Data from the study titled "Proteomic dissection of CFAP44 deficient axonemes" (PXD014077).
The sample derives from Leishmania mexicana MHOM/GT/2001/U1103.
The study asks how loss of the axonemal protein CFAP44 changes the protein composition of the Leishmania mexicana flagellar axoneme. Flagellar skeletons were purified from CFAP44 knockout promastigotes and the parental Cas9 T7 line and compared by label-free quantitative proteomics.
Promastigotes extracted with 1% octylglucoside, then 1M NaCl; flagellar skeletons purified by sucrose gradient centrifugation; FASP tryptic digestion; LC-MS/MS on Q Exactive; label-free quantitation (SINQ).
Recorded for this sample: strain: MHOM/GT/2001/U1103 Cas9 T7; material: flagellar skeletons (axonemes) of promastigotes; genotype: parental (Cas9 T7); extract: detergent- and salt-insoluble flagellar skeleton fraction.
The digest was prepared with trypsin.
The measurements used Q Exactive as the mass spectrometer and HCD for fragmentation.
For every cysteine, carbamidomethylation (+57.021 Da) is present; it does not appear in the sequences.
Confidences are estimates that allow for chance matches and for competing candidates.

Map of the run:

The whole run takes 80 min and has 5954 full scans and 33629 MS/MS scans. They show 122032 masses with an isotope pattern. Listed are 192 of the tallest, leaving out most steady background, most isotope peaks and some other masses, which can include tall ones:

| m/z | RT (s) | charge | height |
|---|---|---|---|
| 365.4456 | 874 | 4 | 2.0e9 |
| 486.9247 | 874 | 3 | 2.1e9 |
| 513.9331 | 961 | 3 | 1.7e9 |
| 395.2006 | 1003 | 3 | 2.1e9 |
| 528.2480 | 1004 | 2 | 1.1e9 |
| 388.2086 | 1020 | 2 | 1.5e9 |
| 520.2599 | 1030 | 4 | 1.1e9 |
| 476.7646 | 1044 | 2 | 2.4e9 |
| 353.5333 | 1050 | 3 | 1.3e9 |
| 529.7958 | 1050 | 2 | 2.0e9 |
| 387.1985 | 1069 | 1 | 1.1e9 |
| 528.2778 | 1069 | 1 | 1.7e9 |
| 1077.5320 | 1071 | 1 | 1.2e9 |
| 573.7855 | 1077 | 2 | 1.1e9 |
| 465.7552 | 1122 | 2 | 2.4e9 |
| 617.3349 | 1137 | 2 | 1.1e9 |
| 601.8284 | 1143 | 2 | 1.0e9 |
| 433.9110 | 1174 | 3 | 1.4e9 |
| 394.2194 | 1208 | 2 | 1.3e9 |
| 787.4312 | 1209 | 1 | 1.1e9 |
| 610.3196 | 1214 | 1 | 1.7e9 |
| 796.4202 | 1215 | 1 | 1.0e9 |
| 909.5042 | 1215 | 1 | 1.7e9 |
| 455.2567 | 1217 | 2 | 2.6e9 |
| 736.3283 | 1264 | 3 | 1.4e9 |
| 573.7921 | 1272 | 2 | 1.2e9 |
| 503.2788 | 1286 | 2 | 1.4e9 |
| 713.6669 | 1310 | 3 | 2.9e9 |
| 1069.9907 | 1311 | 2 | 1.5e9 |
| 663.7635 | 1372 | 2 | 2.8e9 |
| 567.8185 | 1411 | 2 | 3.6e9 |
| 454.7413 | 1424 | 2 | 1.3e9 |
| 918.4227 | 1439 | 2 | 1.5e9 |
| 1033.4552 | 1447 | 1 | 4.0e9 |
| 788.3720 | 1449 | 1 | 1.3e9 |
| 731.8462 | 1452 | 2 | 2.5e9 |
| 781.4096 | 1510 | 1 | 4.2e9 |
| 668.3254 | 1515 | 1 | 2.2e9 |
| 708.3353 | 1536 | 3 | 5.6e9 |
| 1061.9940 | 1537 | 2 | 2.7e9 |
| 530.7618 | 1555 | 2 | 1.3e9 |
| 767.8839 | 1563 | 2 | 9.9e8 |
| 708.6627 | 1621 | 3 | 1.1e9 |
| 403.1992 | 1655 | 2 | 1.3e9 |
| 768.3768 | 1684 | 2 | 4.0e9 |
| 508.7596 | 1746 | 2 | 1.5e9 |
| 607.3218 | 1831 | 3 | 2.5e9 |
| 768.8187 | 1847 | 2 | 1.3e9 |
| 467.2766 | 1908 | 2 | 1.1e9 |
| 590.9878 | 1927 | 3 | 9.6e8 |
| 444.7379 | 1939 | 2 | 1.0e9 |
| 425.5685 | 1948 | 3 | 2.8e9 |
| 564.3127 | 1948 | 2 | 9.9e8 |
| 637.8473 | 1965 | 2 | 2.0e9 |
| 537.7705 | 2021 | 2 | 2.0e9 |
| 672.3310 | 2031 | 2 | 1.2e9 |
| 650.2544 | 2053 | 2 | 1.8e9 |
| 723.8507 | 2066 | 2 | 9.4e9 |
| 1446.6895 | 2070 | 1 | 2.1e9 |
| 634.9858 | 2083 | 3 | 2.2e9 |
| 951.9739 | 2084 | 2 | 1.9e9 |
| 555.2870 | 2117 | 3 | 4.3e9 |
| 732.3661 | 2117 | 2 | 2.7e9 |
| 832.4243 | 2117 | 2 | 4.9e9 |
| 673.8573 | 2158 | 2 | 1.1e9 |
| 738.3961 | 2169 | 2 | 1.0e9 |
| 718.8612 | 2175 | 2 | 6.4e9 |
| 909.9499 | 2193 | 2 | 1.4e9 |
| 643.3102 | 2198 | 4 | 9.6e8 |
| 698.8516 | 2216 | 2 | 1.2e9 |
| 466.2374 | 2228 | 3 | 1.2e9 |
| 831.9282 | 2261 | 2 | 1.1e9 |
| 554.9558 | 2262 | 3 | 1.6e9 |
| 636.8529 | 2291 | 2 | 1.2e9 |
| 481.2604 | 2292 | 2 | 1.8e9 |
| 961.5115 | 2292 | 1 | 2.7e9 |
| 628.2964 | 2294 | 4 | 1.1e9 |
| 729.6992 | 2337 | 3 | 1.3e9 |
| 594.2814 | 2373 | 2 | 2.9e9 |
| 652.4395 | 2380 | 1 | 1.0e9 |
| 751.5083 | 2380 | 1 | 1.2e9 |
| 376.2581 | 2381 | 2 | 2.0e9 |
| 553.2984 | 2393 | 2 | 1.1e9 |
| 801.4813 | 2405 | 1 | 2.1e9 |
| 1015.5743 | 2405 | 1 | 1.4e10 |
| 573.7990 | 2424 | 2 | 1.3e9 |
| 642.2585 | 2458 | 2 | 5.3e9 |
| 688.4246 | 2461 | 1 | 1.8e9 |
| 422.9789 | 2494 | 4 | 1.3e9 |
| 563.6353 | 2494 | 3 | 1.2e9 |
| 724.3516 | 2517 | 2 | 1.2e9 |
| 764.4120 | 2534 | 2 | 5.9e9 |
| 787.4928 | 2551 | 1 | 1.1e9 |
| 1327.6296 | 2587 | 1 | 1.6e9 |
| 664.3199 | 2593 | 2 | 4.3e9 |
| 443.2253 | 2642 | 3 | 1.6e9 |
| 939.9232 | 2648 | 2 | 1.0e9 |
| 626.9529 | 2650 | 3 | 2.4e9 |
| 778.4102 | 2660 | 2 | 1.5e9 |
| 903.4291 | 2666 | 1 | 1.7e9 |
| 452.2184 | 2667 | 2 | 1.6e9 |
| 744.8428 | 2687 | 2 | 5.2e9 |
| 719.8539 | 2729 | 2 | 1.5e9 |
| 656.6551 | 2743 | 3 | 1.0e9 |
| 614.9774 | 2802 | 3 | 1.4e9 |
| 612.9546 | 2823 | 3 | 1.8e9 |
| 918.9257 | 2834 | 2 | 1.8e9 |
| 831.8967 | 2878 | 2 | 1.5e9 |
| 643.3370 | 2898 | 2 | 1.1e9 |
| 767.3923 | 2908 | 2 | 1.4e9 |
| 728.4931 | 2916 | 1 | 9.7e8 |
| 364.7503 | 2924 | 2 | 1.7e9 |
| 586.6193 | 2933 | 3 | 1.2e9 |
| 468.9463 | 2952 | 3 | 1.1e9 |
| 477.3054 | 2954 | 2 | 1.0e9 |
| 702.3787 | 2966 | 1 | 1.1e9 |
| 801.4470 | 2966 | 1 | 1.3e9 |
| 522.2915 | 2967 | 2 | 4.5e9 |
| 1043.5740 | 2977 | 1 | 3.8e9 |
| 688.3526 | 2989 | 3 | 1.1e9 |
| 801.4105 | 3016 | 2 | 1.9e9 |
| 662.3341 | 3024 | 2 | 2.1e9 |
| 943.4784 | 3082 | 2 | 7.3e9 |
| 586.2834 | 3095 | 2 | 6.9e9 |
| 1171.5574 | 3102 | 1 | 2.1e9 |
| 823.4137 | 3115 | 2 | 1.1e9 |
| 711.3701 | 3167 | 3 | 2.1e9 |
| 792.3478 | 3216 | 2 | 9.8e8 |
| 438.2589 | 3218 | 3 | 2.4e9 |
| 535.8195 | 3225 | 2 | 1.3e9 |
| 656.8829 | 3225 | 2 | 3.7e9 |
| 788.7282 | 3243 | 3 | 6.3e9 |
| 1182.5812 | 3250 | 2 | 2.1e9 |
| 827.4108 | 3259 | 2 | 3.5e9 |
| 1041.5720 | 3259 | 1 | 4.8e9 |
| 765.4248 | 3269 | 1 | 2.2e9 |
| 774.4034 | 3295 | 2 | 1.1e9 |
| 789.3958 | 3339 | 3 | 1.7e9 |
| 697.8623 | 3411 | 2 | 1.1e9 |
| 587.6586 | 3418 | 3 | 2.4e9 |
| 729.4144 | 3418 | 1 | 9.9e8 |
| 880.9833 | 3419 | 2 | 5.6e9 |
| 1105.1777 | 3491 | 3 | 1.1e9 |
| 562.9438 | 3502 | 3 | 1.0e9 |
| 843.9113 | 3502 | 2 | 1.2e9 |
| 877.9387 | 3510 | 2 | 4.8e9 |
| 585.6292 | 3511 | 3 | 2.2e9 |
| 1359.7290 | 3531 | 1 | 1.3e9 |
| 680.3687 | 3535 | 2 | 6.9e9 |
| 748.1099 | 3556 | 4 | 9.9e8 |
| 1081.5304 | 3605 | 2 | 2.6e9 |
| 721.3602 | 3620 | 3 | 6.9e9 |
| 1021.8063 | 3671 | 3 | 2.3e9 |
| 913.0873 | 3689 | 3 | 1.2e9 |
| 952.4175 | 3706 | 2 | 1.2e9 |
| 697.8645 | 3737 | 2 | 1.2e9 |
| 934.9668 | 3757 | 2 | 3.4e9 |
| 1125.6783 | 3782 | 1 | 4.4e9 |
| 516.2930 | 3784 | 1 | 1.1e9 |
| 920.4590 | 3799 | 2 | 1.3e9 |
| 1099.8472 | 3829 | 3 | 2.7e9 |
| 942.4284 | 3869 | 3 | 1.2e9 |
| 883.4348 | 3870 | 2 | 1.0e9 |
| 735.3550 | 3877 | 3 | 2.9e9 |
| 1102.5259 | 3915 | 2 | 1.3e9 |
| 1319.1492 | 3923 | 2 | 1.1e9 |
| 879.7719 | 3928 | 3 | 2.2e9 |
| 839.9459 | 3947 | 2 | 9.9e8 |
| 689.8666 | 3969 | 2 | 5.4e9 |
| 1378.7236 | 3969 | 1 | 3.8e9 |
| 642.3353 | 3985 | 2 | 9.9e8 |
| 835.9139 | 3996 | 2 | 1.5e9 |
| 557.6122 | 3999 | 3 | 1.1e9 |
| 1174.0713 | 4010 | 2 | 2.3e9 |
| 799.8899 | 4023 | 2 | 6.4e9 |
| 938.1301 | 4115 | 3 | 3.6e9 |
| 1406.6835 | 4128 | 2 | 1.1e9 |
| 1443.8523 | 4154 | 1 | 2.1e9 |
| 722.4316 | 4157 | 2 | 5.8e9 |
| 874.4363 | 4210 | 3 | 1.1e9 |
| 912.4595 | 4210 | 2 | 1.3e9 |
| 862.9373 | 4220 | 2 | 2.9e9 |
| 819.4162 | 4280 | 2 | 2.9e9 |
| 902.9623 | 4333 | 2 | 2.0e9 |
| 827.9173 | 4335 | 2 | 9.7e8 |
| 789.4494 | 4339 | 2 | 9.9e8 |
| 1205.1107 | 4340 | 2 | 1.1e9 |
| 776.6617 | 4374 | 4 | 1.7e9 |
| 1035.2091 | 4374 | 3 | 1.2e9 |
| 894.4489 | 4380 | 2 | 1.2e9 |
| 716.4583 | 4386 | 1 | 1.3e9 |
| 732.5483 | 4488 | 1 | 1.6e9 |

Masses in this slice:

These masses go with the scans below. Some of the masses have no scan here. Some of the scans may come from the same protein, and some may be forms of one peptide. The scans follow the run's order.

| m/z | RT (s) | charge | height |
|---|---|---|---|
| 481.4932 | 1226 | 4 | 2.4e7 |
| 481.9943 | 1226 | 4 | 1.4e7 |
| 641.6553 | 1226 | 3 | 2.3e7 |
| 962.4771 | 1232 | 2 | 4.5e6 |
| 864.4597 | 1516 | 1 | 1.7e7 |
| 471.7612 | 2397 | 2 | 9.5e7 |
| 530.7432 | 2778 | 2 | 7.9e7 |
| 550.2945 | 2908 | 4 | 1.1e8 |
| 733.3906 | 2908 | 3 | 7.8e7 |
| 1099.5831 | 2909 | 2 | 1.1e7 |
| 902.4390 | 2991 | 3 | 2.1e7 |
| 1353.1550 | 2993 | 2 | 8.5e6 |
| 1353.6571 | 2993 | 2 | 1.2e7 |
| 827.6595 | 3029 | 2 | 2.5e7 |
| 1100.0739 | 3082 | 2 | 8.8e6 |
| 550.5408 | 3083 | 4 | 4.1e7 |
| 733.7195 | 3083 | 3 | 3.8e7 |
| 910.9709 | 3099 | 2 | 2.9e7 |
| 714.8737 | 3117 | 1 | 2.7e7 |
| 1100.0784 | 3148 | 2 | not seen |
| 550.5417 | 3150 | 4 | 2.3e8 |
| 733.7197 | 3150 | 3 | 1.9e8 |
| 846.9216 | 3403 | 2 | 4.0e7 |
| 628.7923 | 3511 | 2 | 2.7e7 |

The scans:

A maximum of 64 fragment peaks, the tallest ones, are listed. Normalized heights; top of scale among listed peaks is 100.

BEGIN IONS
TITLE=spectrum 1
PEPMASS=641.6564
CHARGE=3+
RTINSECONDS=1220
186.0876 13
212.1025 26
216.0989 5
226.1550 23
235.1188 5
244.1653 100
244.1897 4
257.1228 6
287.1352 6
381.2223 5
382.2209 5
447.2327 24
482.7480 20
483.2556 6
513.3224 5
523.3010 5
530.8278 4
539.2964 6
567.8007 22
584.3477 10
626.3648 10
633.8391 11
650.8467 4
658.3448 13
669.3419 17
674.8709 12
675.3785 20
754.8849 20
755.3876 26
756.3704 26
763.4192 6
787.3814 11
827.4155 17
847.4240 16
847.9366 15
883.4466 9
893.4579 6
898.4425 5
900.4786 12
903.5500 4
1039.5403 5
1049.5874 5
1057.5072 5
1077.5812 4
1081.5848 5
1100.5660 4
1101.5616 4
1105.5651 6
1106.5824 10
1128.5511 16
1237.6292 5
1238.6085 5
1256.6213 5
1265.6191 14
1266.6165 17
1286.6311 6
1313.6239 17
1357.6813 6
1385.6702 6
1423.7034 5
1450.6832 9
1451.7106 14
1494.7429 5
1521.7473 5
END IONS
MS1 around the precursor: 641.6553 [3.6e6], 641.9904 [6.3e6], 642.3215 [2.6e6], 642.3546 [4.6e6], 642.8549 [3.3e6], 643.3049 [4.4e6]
Match: ASAGQCSSDRPLAVAAHPK (prob. 90%)
Source protein: Sperm-tail PG-rich repeat (LMXM_34_0430, E9B5S9)
Ions assigned: 244.17: y2, 381.22: y3, 523.30: y5, 903.55: y9, 674.87: y13(2+), 754.88: y14(2+), 847.42: y16(2+), 287.14: b4, 226.16: y2-18, 212.10: b3-18, 216.10: int SAG, 257.12: int AGQ, 755.39: y14(2+) isotope
Another precursor seems to contribute: VQRLEHFAQR, charge 2, m/z 642.35; its peaks: 626.36: b5, 658.34: y5, 763.42: b6, 787.38: y6

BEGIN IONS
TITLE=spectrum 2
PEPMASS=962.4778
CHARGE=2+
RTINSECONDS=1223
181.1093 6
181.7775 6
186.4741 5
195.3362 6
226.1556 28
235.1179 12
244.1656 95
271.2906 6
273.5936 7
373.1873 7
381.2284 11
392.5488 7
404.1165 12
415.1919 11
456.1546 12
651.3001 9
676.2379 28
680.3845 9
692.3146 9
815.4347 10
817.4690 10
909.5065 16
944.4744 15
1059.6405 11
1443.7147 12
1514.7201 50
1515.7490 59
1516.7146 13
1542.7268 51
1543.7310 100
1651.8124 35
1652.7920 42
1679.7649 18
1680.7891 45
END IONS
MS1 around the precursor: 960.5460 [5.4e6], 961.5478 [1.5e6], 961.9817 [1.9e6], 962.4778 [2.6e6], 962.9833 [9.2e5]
Match: ASAGQCSSDRPLAVAAHPK via the M+1 peak (prob. 90%)
Source protein: Sperm-tail PG-rich repeat (LMXM_34_0430, E9B5S9)
Ions assigned: 244.17: y2, 381.23: y3, 1059.64: y10, 415.19: b5, 651.30: b13(2+), 1542.73: b16, 1679.76: b17, 226.16: y2-18, 692.31: b14-17(2+), 1543.73: b16 isotope

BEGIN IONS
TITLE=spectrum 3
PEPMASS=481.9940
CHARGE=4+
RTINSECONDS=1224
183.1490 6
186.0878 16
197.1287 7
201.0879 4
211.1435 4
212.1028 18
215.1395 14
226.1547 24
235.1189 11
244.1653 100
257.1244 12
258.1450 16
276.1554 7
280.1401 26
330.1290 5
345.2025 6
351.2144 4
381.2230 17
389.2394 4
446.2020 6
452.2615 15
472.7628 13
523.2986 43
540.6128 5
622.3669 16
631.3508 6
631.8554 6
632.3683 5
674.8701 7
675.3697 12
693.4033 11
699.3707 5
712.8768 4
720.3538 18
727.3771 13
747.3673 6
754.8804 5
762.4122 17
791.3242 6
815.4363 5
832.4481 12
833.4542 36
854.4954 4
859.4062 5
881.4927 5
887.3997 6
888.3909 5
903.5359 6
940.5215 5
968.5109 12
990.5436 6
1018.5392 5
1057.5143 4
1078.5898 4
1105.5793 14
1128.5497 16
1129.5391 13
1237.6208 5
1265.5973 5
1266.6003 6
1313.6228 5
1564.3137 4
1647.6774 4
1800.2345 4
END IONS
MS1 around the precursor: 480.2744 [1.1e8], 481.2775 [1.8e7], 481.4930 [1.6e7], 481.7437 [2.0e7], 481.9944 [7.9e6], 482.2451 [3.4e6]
Match: ASAGQCSSDRPLAVAAHPK via the M+2 peak (prob. 98%)
Source protein: Sperm-tail PG-rich repeat (LMXM_34_0430, E9B5S9)
Ions assigned: 244.17: y2, 381.22: y3, 452.26: y4, 523.30: y5, 622.37: y6, 693.40: y7, 903.54: y9, 631.35: y12(2+), 674.87: y13(2+), 754.88: y14(2+), 226.15: y2-18, 212.10: b3-18, 257.12: int AGQ, 280.14: int AAH, 446.20: int SSDR, 631.86: y12(2+) isotope, 675.37: y13(2+) isotope

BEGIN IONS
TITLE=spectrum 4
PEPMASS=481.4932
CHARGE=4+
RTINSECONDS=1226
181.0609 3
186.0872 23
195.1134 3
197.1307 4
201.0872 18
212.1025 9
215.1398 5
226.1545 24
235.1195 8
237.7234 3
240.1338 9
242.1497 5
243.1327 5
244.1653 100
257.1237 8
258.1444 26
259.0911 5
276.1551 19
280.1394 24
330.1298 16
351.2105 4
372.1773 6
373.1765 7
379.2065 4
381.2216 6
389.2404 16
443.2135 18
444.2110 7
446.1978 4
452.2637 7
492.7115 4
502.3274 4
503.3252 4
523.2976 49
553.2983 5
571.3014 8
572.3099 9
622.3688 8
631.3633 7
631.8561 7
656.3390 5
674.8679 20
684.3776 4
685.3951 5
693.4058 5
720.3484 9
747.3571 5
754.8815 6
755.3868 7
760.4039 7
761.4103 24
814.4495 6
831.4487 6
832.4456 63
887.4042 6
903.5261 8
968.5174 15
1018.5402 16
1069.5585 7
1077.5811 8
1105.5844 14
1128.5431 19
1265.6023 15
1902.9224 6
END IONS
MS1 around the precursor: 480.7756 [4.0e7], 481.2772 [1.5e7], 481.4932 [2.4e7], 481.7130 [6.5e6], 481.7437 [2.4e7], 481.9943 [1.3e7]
The same neutral mass as scan 1, at another charge and at about the same time. The peaks in common include that scan's y2, y3, y5, y13(2+) and y14(2+).
Match: ASAGQCSSDRPLAVAAHPK (prob. 99%)
Source protein: Sperm-tail PG-rich repeat (LMXM_34_0430, E9B5S9)
Ions assigned: 244.17: y2, 381.22: y3, 452.26: y4, 523.30: y5, 622.37: y6, 693.41: y7, 903.53: y9, 631.36: y12(2+), 674.87: y13(2+), 754.88: y14(2+), 226.15: y2-18, 212.10: b3-18, 242.15: int AVA, 257.12: int AGQ, 280.14: int AAH, 379.21: int VAAH, 446.20: int SSDR, 755.39: y14(2+) isotope

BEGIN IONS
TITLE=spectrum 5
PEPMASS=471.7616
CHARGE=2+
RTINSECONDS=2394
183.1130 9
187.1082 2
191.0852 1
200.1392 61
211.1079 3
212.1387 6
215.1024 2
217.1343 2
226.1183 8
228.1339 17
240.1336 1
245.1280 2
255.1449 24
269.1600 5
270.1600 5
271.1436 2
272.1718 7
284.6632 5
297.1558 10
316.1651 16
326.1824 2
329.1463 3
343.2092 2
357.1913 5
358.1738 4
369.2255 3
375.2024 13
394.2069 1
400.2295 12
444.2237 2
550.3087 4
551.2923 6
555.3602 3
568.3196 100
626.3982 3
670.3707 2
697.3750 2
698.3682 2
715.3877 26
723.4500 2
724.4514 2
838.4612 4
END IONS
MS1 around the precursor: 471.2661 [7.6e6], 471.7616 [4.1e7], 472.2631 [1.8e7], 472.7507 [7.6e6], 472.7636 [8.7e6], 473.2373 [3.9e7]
Match: NLFPAGAPR (prob. 99%)
Source protein: DM10 domain-containing protein (LMXM_27_0870, E9AYY9)
Ions assigned: 272.17: y2, 343.21: y3, 400.23: y4, 568.32: y6, 284.66: y6(2+), 715.39: y7, 228.13: b2, 375.20: b3, 255.14: y2-17, 326.18: y3-17, 551.29: y6-17, 698.37: y7-17, 211.11: b2-17, 357.19: b3-18, 358.17: b3-17, 200.14: a2, 217.13: int FP-28, 226.12: int PAG, 245.13: int FP, 297.16: int PAGA, 316.17: int FPA, 394.21: int PAGAP

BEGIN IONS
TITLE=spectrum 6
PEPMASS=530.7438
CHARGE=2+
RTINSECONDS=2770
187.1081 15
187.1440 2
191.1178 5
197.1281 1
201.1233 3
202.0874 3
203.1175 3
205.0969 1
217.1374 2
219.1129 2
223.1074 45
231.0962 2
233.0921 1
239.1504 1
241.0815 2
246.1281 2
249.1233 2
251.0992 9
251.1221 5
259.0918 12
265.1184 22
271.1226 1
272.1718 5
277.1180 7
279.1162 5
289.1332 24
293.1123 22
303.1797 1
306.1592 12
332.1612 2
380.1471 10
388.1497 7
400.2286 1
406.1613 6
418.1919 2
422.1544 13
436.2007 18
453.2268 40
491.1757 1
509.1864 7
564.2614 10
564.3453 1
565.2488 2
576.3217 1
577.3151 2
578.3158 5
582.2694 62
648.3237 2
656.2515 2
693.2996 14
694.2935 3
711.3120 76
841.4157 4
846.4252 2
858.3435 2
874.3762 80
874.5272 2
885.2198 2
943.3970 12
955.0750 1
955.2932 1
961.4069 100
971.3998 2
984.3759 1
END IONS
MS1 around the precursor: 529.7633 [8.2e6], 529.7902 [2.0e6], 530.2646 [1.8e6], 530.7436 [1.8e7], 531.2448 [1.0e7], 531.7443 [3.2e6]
Match: VSYEEFMR (prob. 99%)
Source protein: DM10 domain-containing protein (LMXM_27_0870, E9AYY9)
Ions assigned: 306.16: y2, 453.23: y3, 582.27: y4, 711.31: y5, 874.38: y6, 961.41: y7, 187.11: b2, 289.13: y2-17, 436.20: y3-17, 564.26: y4-18, 565.25: y4-17, 693.30: y5-18, 943.40: y7-18, 332.16: b3-18, 231.10: int EE-28, 241.08: int EE-18, 249.12: int EF-28, 251.12: int FM-28, 259.09: int EE, 265.12: int YE-28, 277.12: int EF, 279.12: int FM, 293.11: int YE, 380.15: int SYE, 388.15: int EEF-18, 406.16: int EEF, 422.15: int YEE, 509.19: int SYEE

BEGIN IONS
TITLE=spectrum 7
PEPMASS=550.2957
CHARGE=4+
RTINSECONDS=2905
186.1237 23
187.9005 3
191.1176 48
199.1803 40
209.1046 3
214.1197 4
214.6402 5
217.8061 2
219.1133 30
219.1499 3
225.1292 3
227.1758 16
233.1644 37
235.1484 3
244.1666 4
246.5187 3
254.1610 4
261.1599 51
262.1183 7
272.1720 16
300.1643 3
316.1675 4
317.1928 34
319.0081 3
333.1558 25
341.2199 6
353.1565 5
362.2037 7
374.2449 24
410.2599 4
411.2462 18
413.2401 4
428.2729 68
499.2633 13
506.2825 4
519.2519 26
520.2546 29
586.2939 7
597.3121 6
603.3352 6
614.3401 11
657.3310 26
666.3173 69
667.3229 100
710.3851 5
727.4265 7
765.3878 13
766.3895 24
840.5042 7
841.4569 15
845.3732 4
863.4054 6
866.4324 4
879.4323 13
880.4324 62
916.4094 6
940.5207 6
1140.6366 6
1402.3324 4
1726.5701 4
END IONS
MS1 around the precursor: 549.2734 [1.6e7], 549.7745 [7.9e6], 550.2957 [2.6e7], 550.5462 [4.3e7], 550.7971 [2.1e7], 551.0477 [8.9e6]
Match: LLNGTSTYAHTVVAIASHGASK (prob. 90%)
Source protein: DM10 domain-containing protein (LMXM_27_0870, E9AYY9)
Ions assigned: 362.20: y4, 499.26: y5, 586.29: y6, 657.33: y7, 841.46: y9, 940.52: y10, 1140.64: y12, 227.18: b2, 341.22: b3, 199.18: a2
Another precursor seems to contribute: AFNVFSDAAR, charge 2, m/z 549.27; its peaks: 219.11: b2, 317.19: y3, 333.16: b3, 519.25: y5, 666.32: y6, 765.39: y7, 879.43: y8

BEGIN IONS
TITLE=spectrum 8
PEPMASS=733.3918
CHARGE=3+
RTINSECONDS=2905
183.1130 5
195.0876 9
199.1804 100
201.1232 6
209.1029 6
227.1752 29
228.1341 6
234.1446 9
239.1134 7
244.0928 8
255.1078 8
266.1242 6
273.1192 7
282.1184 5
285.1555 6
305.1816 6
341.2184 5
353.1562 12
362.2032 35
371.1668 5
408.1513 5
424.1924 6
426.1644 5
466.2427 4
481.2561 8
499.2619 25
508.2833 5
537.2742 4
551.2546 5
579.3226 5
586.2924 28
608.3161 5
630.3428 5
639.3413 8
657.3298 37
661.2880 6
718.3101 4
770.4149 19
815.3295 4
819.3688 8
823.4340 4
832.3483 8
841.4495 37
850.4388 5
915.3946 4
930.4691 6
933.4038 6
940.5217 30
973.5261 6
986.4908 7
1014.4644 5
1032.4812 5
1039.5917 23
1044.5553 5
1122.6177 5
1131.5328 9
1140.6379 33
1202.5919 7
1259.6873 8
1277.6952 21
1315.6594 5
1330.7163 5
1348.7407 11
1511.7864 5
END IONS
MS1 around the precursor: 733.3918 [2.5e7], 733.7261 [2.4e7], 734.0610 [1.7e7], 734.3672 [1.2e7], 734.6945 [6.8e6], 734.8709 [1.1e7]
Same neutral mass as scan 7, at another charge and at about the same time. Recurring here: scan 7's b3, y4, y5, y6, y7, y9, y10 and y12.
Match: LLNGTSTYAHTVVAIASHGASK (prob. 99%)
Source protein: DM10 domain-containing protein (LMXM_27_0870, E9AYY9)
Ions assigned: 234.14: y2, 305.18: y3, 362.20: y4, 499.26: y5, 586.29: y6, 657.33: y7, 770.41: y8, 841.45: y9, 940.52: y10, 1039.59: y11, 1140.64: y12, 1277.70: y13, 1348.74: y14, 1511.79: y15, 986.49: y20(2+), 227.18: b2, 341.22: b3, 850.44: b8, 481.26: y5-18, 823.43: y9-18, 1122.62: y12-18, 1259.69: y13-18, 630.34: y13-18(2+), 1330.72: y14-18, 199.18: a2, 183.11: int TV-18, 195.09: int HG, 201.12: int TV, 209.10: int AH, 228.13: int LN, 239.11: int HT, 255.11: int NGT-18, 266.12: int HGA, 273.12: int NGT, 282.12: int SHG, 285.16: int LNG, 353.16: int ASHG

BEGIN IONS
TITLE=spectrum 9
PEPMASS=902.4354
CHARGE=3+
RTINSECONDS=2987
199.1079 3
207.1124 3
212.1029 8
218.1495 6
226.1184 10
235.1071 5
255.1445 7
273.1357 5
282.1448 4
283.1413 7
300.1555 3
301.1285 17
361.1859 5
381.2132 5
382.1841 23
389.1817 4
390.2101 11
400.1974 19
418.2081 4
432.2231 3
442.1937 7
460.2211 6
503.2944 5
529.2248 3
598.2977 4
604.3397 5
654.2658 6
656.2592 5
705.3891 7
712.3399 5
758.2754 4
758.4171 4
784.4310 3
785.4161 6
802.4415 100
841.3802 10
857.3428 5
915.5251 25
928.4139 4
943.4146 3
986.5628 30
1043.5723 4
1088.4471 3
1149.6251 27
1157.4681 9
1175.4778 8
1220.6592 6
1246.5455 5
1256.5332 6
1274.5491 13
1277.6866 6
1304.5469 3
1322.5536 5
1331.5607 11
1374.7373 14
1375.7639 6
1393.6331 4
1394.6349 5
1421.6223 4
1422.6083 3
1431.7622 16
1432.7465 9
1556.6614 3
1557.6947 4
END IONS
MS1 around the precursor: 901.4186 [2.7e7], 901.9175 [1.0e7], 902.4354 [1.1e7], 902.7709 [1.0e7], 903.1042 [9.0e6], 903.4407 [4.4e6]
Match: HYVPTGGESCSVGPGAYALPTTIGTGR (prob. 99%)
Source protein: Sperm-tail PG-rich repeat (LMXM_34_0430, E9B5S9)
Ions assigned: 390.21: y4, 503.29: y5, 604.34: y6, 705.39: y7, 802.44: y8, 915.53: y9, 986.56: y10, 1149.63: y11, 1220.66: y12, 1277.69: y13, 1374.74: y14, 1431.76: y15, 301.13: b2, 400.20: b3, 598.30: b5, 712.34: b7, 841.38: b8, 928.41: b9, 1088.45: b10, 1175.48: b11, 1274.55: b12, 1331.56: b13, 784.43: y8-18, 785.42: y8-17, 382.18: b3-18, 1157.47: b11-18, 1256.53: b12-18, 273.14: a2, 1246.55: a12, 199.11: int PT, 207.11: int AY-28, 212.10: int GPG, 226.12: int PGA, 235.11: int AY, 282.14: int PTT-18, 283.14: int GPGA, 300.16: int PTT, 389.18: int PGAY, 442.19: int PTGGE, 460.22: int PGAYA, 529.22: int PTGGES

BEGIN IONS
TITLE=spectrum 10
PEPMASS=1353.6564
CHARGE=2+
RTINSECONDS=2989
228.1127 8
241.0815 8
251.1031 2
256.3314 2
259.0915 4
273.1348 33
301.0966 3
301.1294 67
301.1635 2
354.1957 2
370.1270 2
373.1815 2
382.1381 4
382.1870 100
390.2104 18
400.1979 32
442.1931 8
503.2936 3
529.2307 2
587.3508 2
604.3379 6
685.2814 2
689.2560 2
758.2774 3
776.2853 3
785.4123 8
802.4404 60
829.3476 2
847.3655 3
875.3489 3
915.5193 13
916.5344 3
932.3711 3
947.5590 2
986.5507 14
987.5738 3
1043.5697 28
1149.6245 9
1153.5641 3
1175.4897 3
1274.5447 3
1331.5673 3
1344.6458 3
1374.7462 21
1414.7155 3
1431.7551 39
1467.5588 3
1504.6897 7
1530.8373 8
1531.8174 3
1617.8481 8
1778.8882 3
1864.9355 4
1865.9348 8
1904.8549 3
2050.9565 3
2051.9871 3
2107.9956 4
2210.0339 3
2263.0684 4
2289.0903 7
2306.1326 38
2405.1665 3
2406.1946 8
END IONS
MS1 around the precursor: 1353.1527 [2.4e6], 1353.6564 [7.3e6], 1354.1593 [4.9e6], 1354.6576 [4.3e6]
Match: HYVPTGGESCSVGPGAYALPTTIGTGR via the M+1 peak (prob. 99%)
Source protein: Sperm-tail PG-rich repeat (LMXM_34_0430, E9B5S9)
Ions assigned: 390.21: y4, 503.29: y5, 604.34: y6, 802.44: y8, 915.52: y9, 986.55: y10, 1149.62: y11, 1374.75: y14, 1431.76: y15, 1530.84: y16, 1617.85: y17, 1864.94: y19, 2050.96: y21, 2108.00: y22, 2306.13: y24, 1153.56: y24(2+), 2405.17: y25, 301.13: b2, 400.20: b3, 1175.49: b11, 1274.54: b12, 1331.57: b13, 373.18: y4-17, 785.41: y8-17, 1414.72: y15-17, 2289.09: y24-17, 382.19: b3-18, 273.13: a2, 1344.65: precursor-17(2+), 442.19: int PTGGE, 1865.93: y19 isotope

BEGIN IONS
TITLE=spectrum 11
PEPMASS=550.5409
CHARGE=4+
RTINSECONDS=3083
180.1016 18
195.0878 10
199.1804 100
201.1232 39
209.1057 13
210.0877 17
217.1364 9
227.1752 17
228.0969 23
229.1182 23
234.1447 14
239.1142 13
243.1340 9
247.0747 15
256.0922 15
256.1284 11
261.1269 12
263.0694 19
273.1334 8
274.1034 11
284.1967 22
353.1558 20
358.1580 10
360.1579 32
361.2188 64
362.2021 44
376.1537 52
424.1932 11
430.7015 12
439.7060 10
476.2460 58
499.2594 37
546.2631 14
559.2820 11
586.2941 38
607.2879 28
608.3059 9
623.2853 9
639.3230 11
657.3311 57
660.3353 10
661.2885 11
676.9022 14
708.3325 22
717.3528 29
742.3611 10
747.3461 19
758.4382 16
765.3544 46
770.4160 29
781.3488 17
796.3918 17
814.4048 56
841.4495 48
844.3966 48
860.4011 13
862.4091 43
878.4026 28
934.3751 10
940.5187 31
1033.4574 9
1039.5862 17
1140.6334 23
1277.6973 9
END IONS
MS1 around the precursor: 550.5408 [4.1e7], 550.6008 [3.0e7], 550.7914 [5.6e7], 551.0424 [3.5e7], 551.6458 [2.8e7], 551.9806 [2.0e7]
Relative to scan 7, the neutral mass is about 0.98 Da heavier. Shared peaks include scan 7's b2, y4, y5, y6, y7, y9, y10 and y12.
Match: LLN[+0.9840]GTSTYAHTVVAIASHGASK (prob. 90%)
Source protein: DM10 domain-containing protein (LMXM_27_0870, E9AYY9)
Ions assigned: 234.14: y2, 362.20: y4, 499.26: y5, 586.29: y6, 657.33: y7, 770.42: y8, 841.45: y9, 940.52: y10, 1039.59: y11, 1140.63: y12, 1277.70: y13, 227.18: b2, 639.32: y7-18, 199.18: a2, 256.09: int N[+0.9840]GT-18, 274.10: int N[+0.9840]GT, 284.20: int VAI, 353.16: int ASHG

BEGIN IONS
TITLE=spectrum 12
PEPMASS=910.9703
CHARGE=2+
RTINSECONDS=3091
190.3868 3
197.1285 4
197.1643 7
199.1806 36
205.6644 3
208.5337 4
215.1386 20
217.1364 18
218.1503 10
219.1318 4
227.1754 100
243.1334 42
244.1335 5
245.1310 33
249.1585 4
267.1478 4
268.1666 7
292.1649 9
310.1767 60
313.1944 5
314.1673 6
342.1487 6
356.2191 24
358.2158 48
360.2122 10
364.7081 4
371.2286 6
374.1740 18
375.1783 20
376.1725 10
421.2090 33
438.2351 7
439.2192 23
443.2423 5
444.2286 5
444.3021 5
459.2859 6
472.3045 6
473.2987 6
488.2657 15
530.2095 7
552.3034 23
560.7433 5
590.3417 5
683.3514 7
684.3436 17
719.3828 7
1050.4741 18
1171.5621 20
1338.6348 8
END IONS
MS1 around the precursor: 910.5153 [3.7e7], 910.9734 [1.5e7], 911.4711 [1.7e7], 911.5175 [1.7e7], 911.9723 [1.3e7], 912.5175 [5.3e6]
Match: none found

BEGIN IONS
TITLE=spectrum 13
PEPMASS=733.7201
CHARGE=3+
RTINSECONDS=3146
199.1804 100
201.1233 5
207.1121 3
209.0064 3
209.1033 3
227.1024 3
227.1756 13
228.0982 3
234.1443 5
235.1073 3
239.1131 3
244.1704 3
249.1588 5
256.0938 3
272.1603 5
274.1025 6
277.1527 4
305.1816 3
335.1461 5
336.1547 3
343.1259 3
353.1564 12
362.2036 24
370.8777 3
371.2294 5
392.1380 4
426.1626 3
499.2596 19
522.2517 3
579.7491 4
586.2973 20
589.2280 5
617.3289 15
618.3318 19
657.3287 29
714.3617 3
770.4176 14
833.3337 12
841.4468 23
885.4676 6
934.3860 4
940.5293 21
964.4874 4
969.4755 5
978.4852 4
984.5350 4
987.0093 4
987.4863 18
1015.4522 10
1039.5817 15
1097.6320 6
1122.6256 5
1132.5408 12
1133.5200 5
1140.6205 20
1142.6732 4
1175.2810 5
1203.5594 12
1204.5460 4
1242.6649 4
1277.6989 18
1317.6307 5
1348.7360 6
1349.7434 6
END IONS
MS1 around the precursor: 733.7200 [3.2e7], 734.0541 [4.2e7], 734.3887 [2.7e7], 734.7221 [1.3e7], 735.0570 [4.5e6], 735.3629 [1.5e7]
The same neutral mass as scan 11, in a different charge state. Recurring here: that scan's y6, y7, y8, y9, y10, y11, y12 and y13.
Match: LLN[+0.9840]GTSTYAHTVVAIASHGASK (prob. 85%)
Source protein: DM10 domain-containing protein (LMXM_27_0870, E9AYY9)
Ions assigned: 234.14: y2, 305.18: y3, 362.20: y4, 499.26: y5, 586.30: y6, 657.33: y7, 770.42: y8, 841.45: y9, 940.53: y10, 1039.58: y11, 1140.62: y12, 1277.70: y13, 1348.74: y14, 987.01: y20(2+), 227.18: b2, 1122.63: y12-18, 978.49: y20-17(2+), 199.18: a2, 201.12: int TV, 207.11: int YA-28, 209.10: int AH, 235.11: int YA, 239.11: int HT, 256.09: int N[+0.9840]GT-18, 272.16: int IAS, 274.10: int N[+0.9840]GT, 336.15: int TYA, 353.16: int ASHG, 371.23: int TVVA, 1349.74: y14 isotope

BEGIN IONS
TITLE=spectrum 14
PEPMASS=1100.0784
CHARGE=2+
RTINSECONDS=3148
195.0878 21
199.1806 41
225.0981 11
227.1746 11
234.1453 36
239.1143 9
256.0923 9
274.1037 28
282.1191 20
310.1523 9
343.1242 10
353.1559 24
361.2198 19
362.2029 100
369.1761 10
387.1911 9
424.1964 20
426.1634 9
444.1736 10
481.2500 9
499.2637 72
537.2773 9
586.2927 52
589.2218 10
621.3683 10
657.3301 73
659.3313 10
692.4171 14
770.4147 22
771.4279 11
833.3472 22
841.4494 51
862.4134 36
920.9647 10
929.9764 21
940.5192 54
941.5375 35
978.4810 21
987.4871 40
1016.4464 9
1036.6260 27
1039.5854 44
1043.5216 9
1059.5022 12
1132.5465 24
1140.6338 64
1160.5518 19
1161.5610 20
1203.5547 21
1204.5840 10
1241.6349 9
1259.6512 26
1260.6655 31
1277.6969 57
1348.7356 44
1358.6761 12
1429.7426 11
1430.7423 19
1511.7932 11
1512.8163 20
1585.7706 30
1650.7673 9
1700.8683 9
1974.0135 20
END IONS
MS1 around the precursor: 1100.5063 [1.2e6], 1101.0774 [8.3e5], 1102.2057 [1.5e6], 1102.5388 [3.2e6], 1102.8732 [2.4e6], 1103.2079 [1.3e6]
The same neutral mass as scan 13, at another charge and at about the same time. Shared peaks include that scan's y7, y8, y9, y10, y11, y12, y13 and y14.
Match: LLN[+0.9840]GTSTYAHTVVAIASHGASK (prob. 55%)
Source protein: DM10 domain-containing protein (LMXM_27_0870, E9AYY9), if the peptide is right
Ions assigned: 234.15: y2, 362.20: y4, 499.26: y5, 586.29: y6, 657.33: y7, 770.41: y8, 841.45: y9, 940.52: y10, 1039.59: y11, 1140.63: y12, 1277.70: y13, 1348.74: y14, 1511.79: y15, 1043.52: y21(2+), 227.17: b2, 1059.50: b10, 1160.55: b11, 1358.68: b13, 1429.74: b14, 1700.87: b17, 481.25: y5-18, 1260.67: y13-17, 920.96: y19-17(2+), 978.48: y20-17(2+), 1241.63: b12-18, 199.18: a2, 195.09: int HG, 225.10: int SH, 239.11: int HT, 256.09: int N[+0.9840]GT-18, 274.10: int N[+0.9840]GT, 282.12: int SHG, 310.15: int AHT, 353.16: int ASHG, 1161.56: b11 isotope, 1430.74: b14 isotope

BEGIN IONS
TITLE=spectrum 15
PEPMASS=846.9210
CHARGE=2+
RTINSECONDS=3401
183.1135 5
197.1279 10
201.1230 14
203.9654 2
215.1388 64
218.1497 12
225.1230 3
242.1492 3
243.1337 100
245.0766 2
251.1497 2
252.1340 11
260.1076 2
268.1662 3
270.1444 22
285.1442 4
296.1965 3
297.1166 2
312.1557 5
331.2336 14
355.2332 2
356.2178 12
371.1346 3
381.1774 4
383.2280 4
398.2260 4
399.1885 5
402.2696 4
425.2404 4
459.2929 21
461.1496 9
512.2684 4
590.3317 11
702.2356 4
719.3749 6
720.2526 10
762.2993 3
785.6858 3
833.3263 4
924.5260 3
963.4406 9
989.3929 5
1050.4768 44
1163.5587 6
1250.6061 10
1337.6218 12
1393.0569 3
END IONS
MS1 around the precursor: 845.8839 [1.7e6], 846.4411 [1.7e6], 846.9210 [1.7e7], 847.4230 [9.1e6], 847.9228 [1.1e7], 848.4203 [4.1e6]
Match: LELSSISDEEMGALAK (prob. 99%)
Source protein: DM10 domain-containing protein (LMXM_27_0870, E9AYY9)
Ions assigned: 218.15: y2, 331.23: y3, 402.27: y4, 459.29: y5, 590.33: y6, 719.37: y7, 963.44: y9, 1050.48: y10, 1163.56: y11, 1337.62: y13, 243.13: b2, 356.22: b3, 201.12: y2-17, 225.12: b2-18, 425.24: b4-18, 512.27: b5-18, 215.14: a2, 242.15: int GAL, 245.08: int DE, 260.11: int MGA, 461.15: int SDEE

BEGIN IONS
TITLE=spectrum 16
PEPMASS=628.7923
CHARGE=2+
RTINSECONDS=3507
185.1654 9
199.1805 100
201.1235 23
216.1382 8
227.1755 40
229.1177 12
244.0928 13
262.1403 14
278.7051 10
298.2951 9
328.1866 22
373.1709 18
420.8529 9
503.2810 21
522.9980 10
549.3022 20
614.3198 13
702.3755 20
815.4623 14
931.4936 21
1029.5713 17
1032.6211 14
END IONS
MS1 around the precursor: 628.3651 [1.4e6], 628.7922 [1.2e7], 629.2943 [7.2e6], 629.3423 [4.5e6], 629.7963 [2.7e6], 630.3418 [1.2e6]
Match: no peptide assigned

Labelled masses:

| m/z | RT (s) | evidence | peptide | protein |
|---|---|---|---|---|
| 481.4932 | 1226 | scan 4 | ASAGQCSSDRPLAVAAHPK | Sperm-tail PG-rich repeat (E9B5S9) |
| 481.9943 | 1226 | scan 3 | ASAGQCSSDRPLAVAAHPK via the M+2 peak | Sperm-tail PG-rich repeat (E9B5S9) |
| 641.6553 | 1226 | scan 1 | ASAGQCSSDRPLAVAAHPK | Sperm-tail PG-rich repeat (E9B5S9) |
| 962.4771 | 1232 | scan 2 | ASAGQCSSDRPLAVAAHPK via the M+1 peak | Sperm-tail PG-rich repeat (E9B5S9) |
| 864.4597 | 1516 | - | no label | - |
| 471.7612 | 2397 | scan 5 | NLFPAGAPR | DM10 domain-containing protein (E9AYY9) |
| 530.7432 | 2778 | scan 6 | VSYEEFMR | DM10 domain-containing protein (E9AYY9) |
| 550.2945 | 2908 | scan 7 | LLNGTSTYAHTVVAIASHGASK | DM10 domain-containing protein (E9AYY9) |
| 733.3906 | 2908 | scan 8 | LLNGTSTYAHTVVAIASHGASK | DM10 domain-containing protein (E9AYY9) |
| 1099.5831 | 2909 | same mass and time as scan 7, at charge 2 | LLNGTSTYAHTVVAIASHGASK | DM10 domain-containing protein (E9AYY9) |
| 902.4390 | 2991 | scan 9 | HYVPTGGESCSVGPGAYALPTTIGTGR | Sperm-tail PG-rich repeat (E9B5S9) |
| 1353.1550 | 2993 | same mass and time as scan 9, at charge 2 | HYVPTGGESCSVGPGAYALPTTIGTGR | Sperm-tail PG-rich repeat (E9B5S9) |
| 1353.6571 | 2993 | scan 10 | HYVPTGGESCSVGPGAYALPTTIGTGR via the M+1 peak | Sperm-tail PG-rich repeat (E9B5S9) |
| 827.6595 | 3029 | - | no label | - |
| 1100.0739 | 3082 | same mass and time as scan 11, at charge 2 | LLN[+0.9840]GTSTYAHTVVAIASHGASK | DM10 domain-containing protein (E9AYY9) |
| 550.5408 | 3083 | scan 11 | LLN[+0.9840]GTSTYAHTVVAIASHGASK | DM10 domain-containing protein (E9AYY9) |
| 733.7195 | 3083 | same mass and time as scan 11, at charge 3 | LLN[+0.9840]GTSTYAHTVVAIASHGASK | DM10 domain-containing protein (E9AYY9) |
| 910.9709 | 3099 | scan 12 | no label | - |
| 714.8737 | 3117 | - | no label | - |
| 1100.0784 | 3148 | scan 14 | LLN[+0.9840]GTSTYAHTVVAIASHGASK (uncertain) | DM10 domain-containing protein (E9AYY9), if the peptide is right |
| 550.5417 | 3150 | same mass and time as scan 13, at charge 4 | LLN[+0.9840]GTSTYAHTVVAIASHGASK | DM10 domain-containing protein (E9AYY9) |
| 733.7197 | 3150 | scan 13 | LLN[+0.9840]GTSTYAHTVVAIASHGASK | DM10 domain-containing protein (E9AYY9) |
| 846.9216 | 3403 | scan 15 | LELSSISDEEMGALAK | DM10 domain-containing protein (E9AYY9) |
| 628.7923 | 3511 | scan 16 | no label | - |

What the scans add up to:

- Scans 1, 2, 3, 4, 9 and 10: 2 peptides of Sperm-tail PG-rich repeat (LMXM_34_0430, E9B5S9). These scans cover residues 189-215 and 233-251 of its 712 residues.
- Scans 5, 6, 7, 8, 11, 13 and 15: 4 peptides of DM10 domain-containing protein (LMXM_27_0870, E9AYY9). These scans cover residues 702-756 of its 756 residues. Scan 14 may belong here too.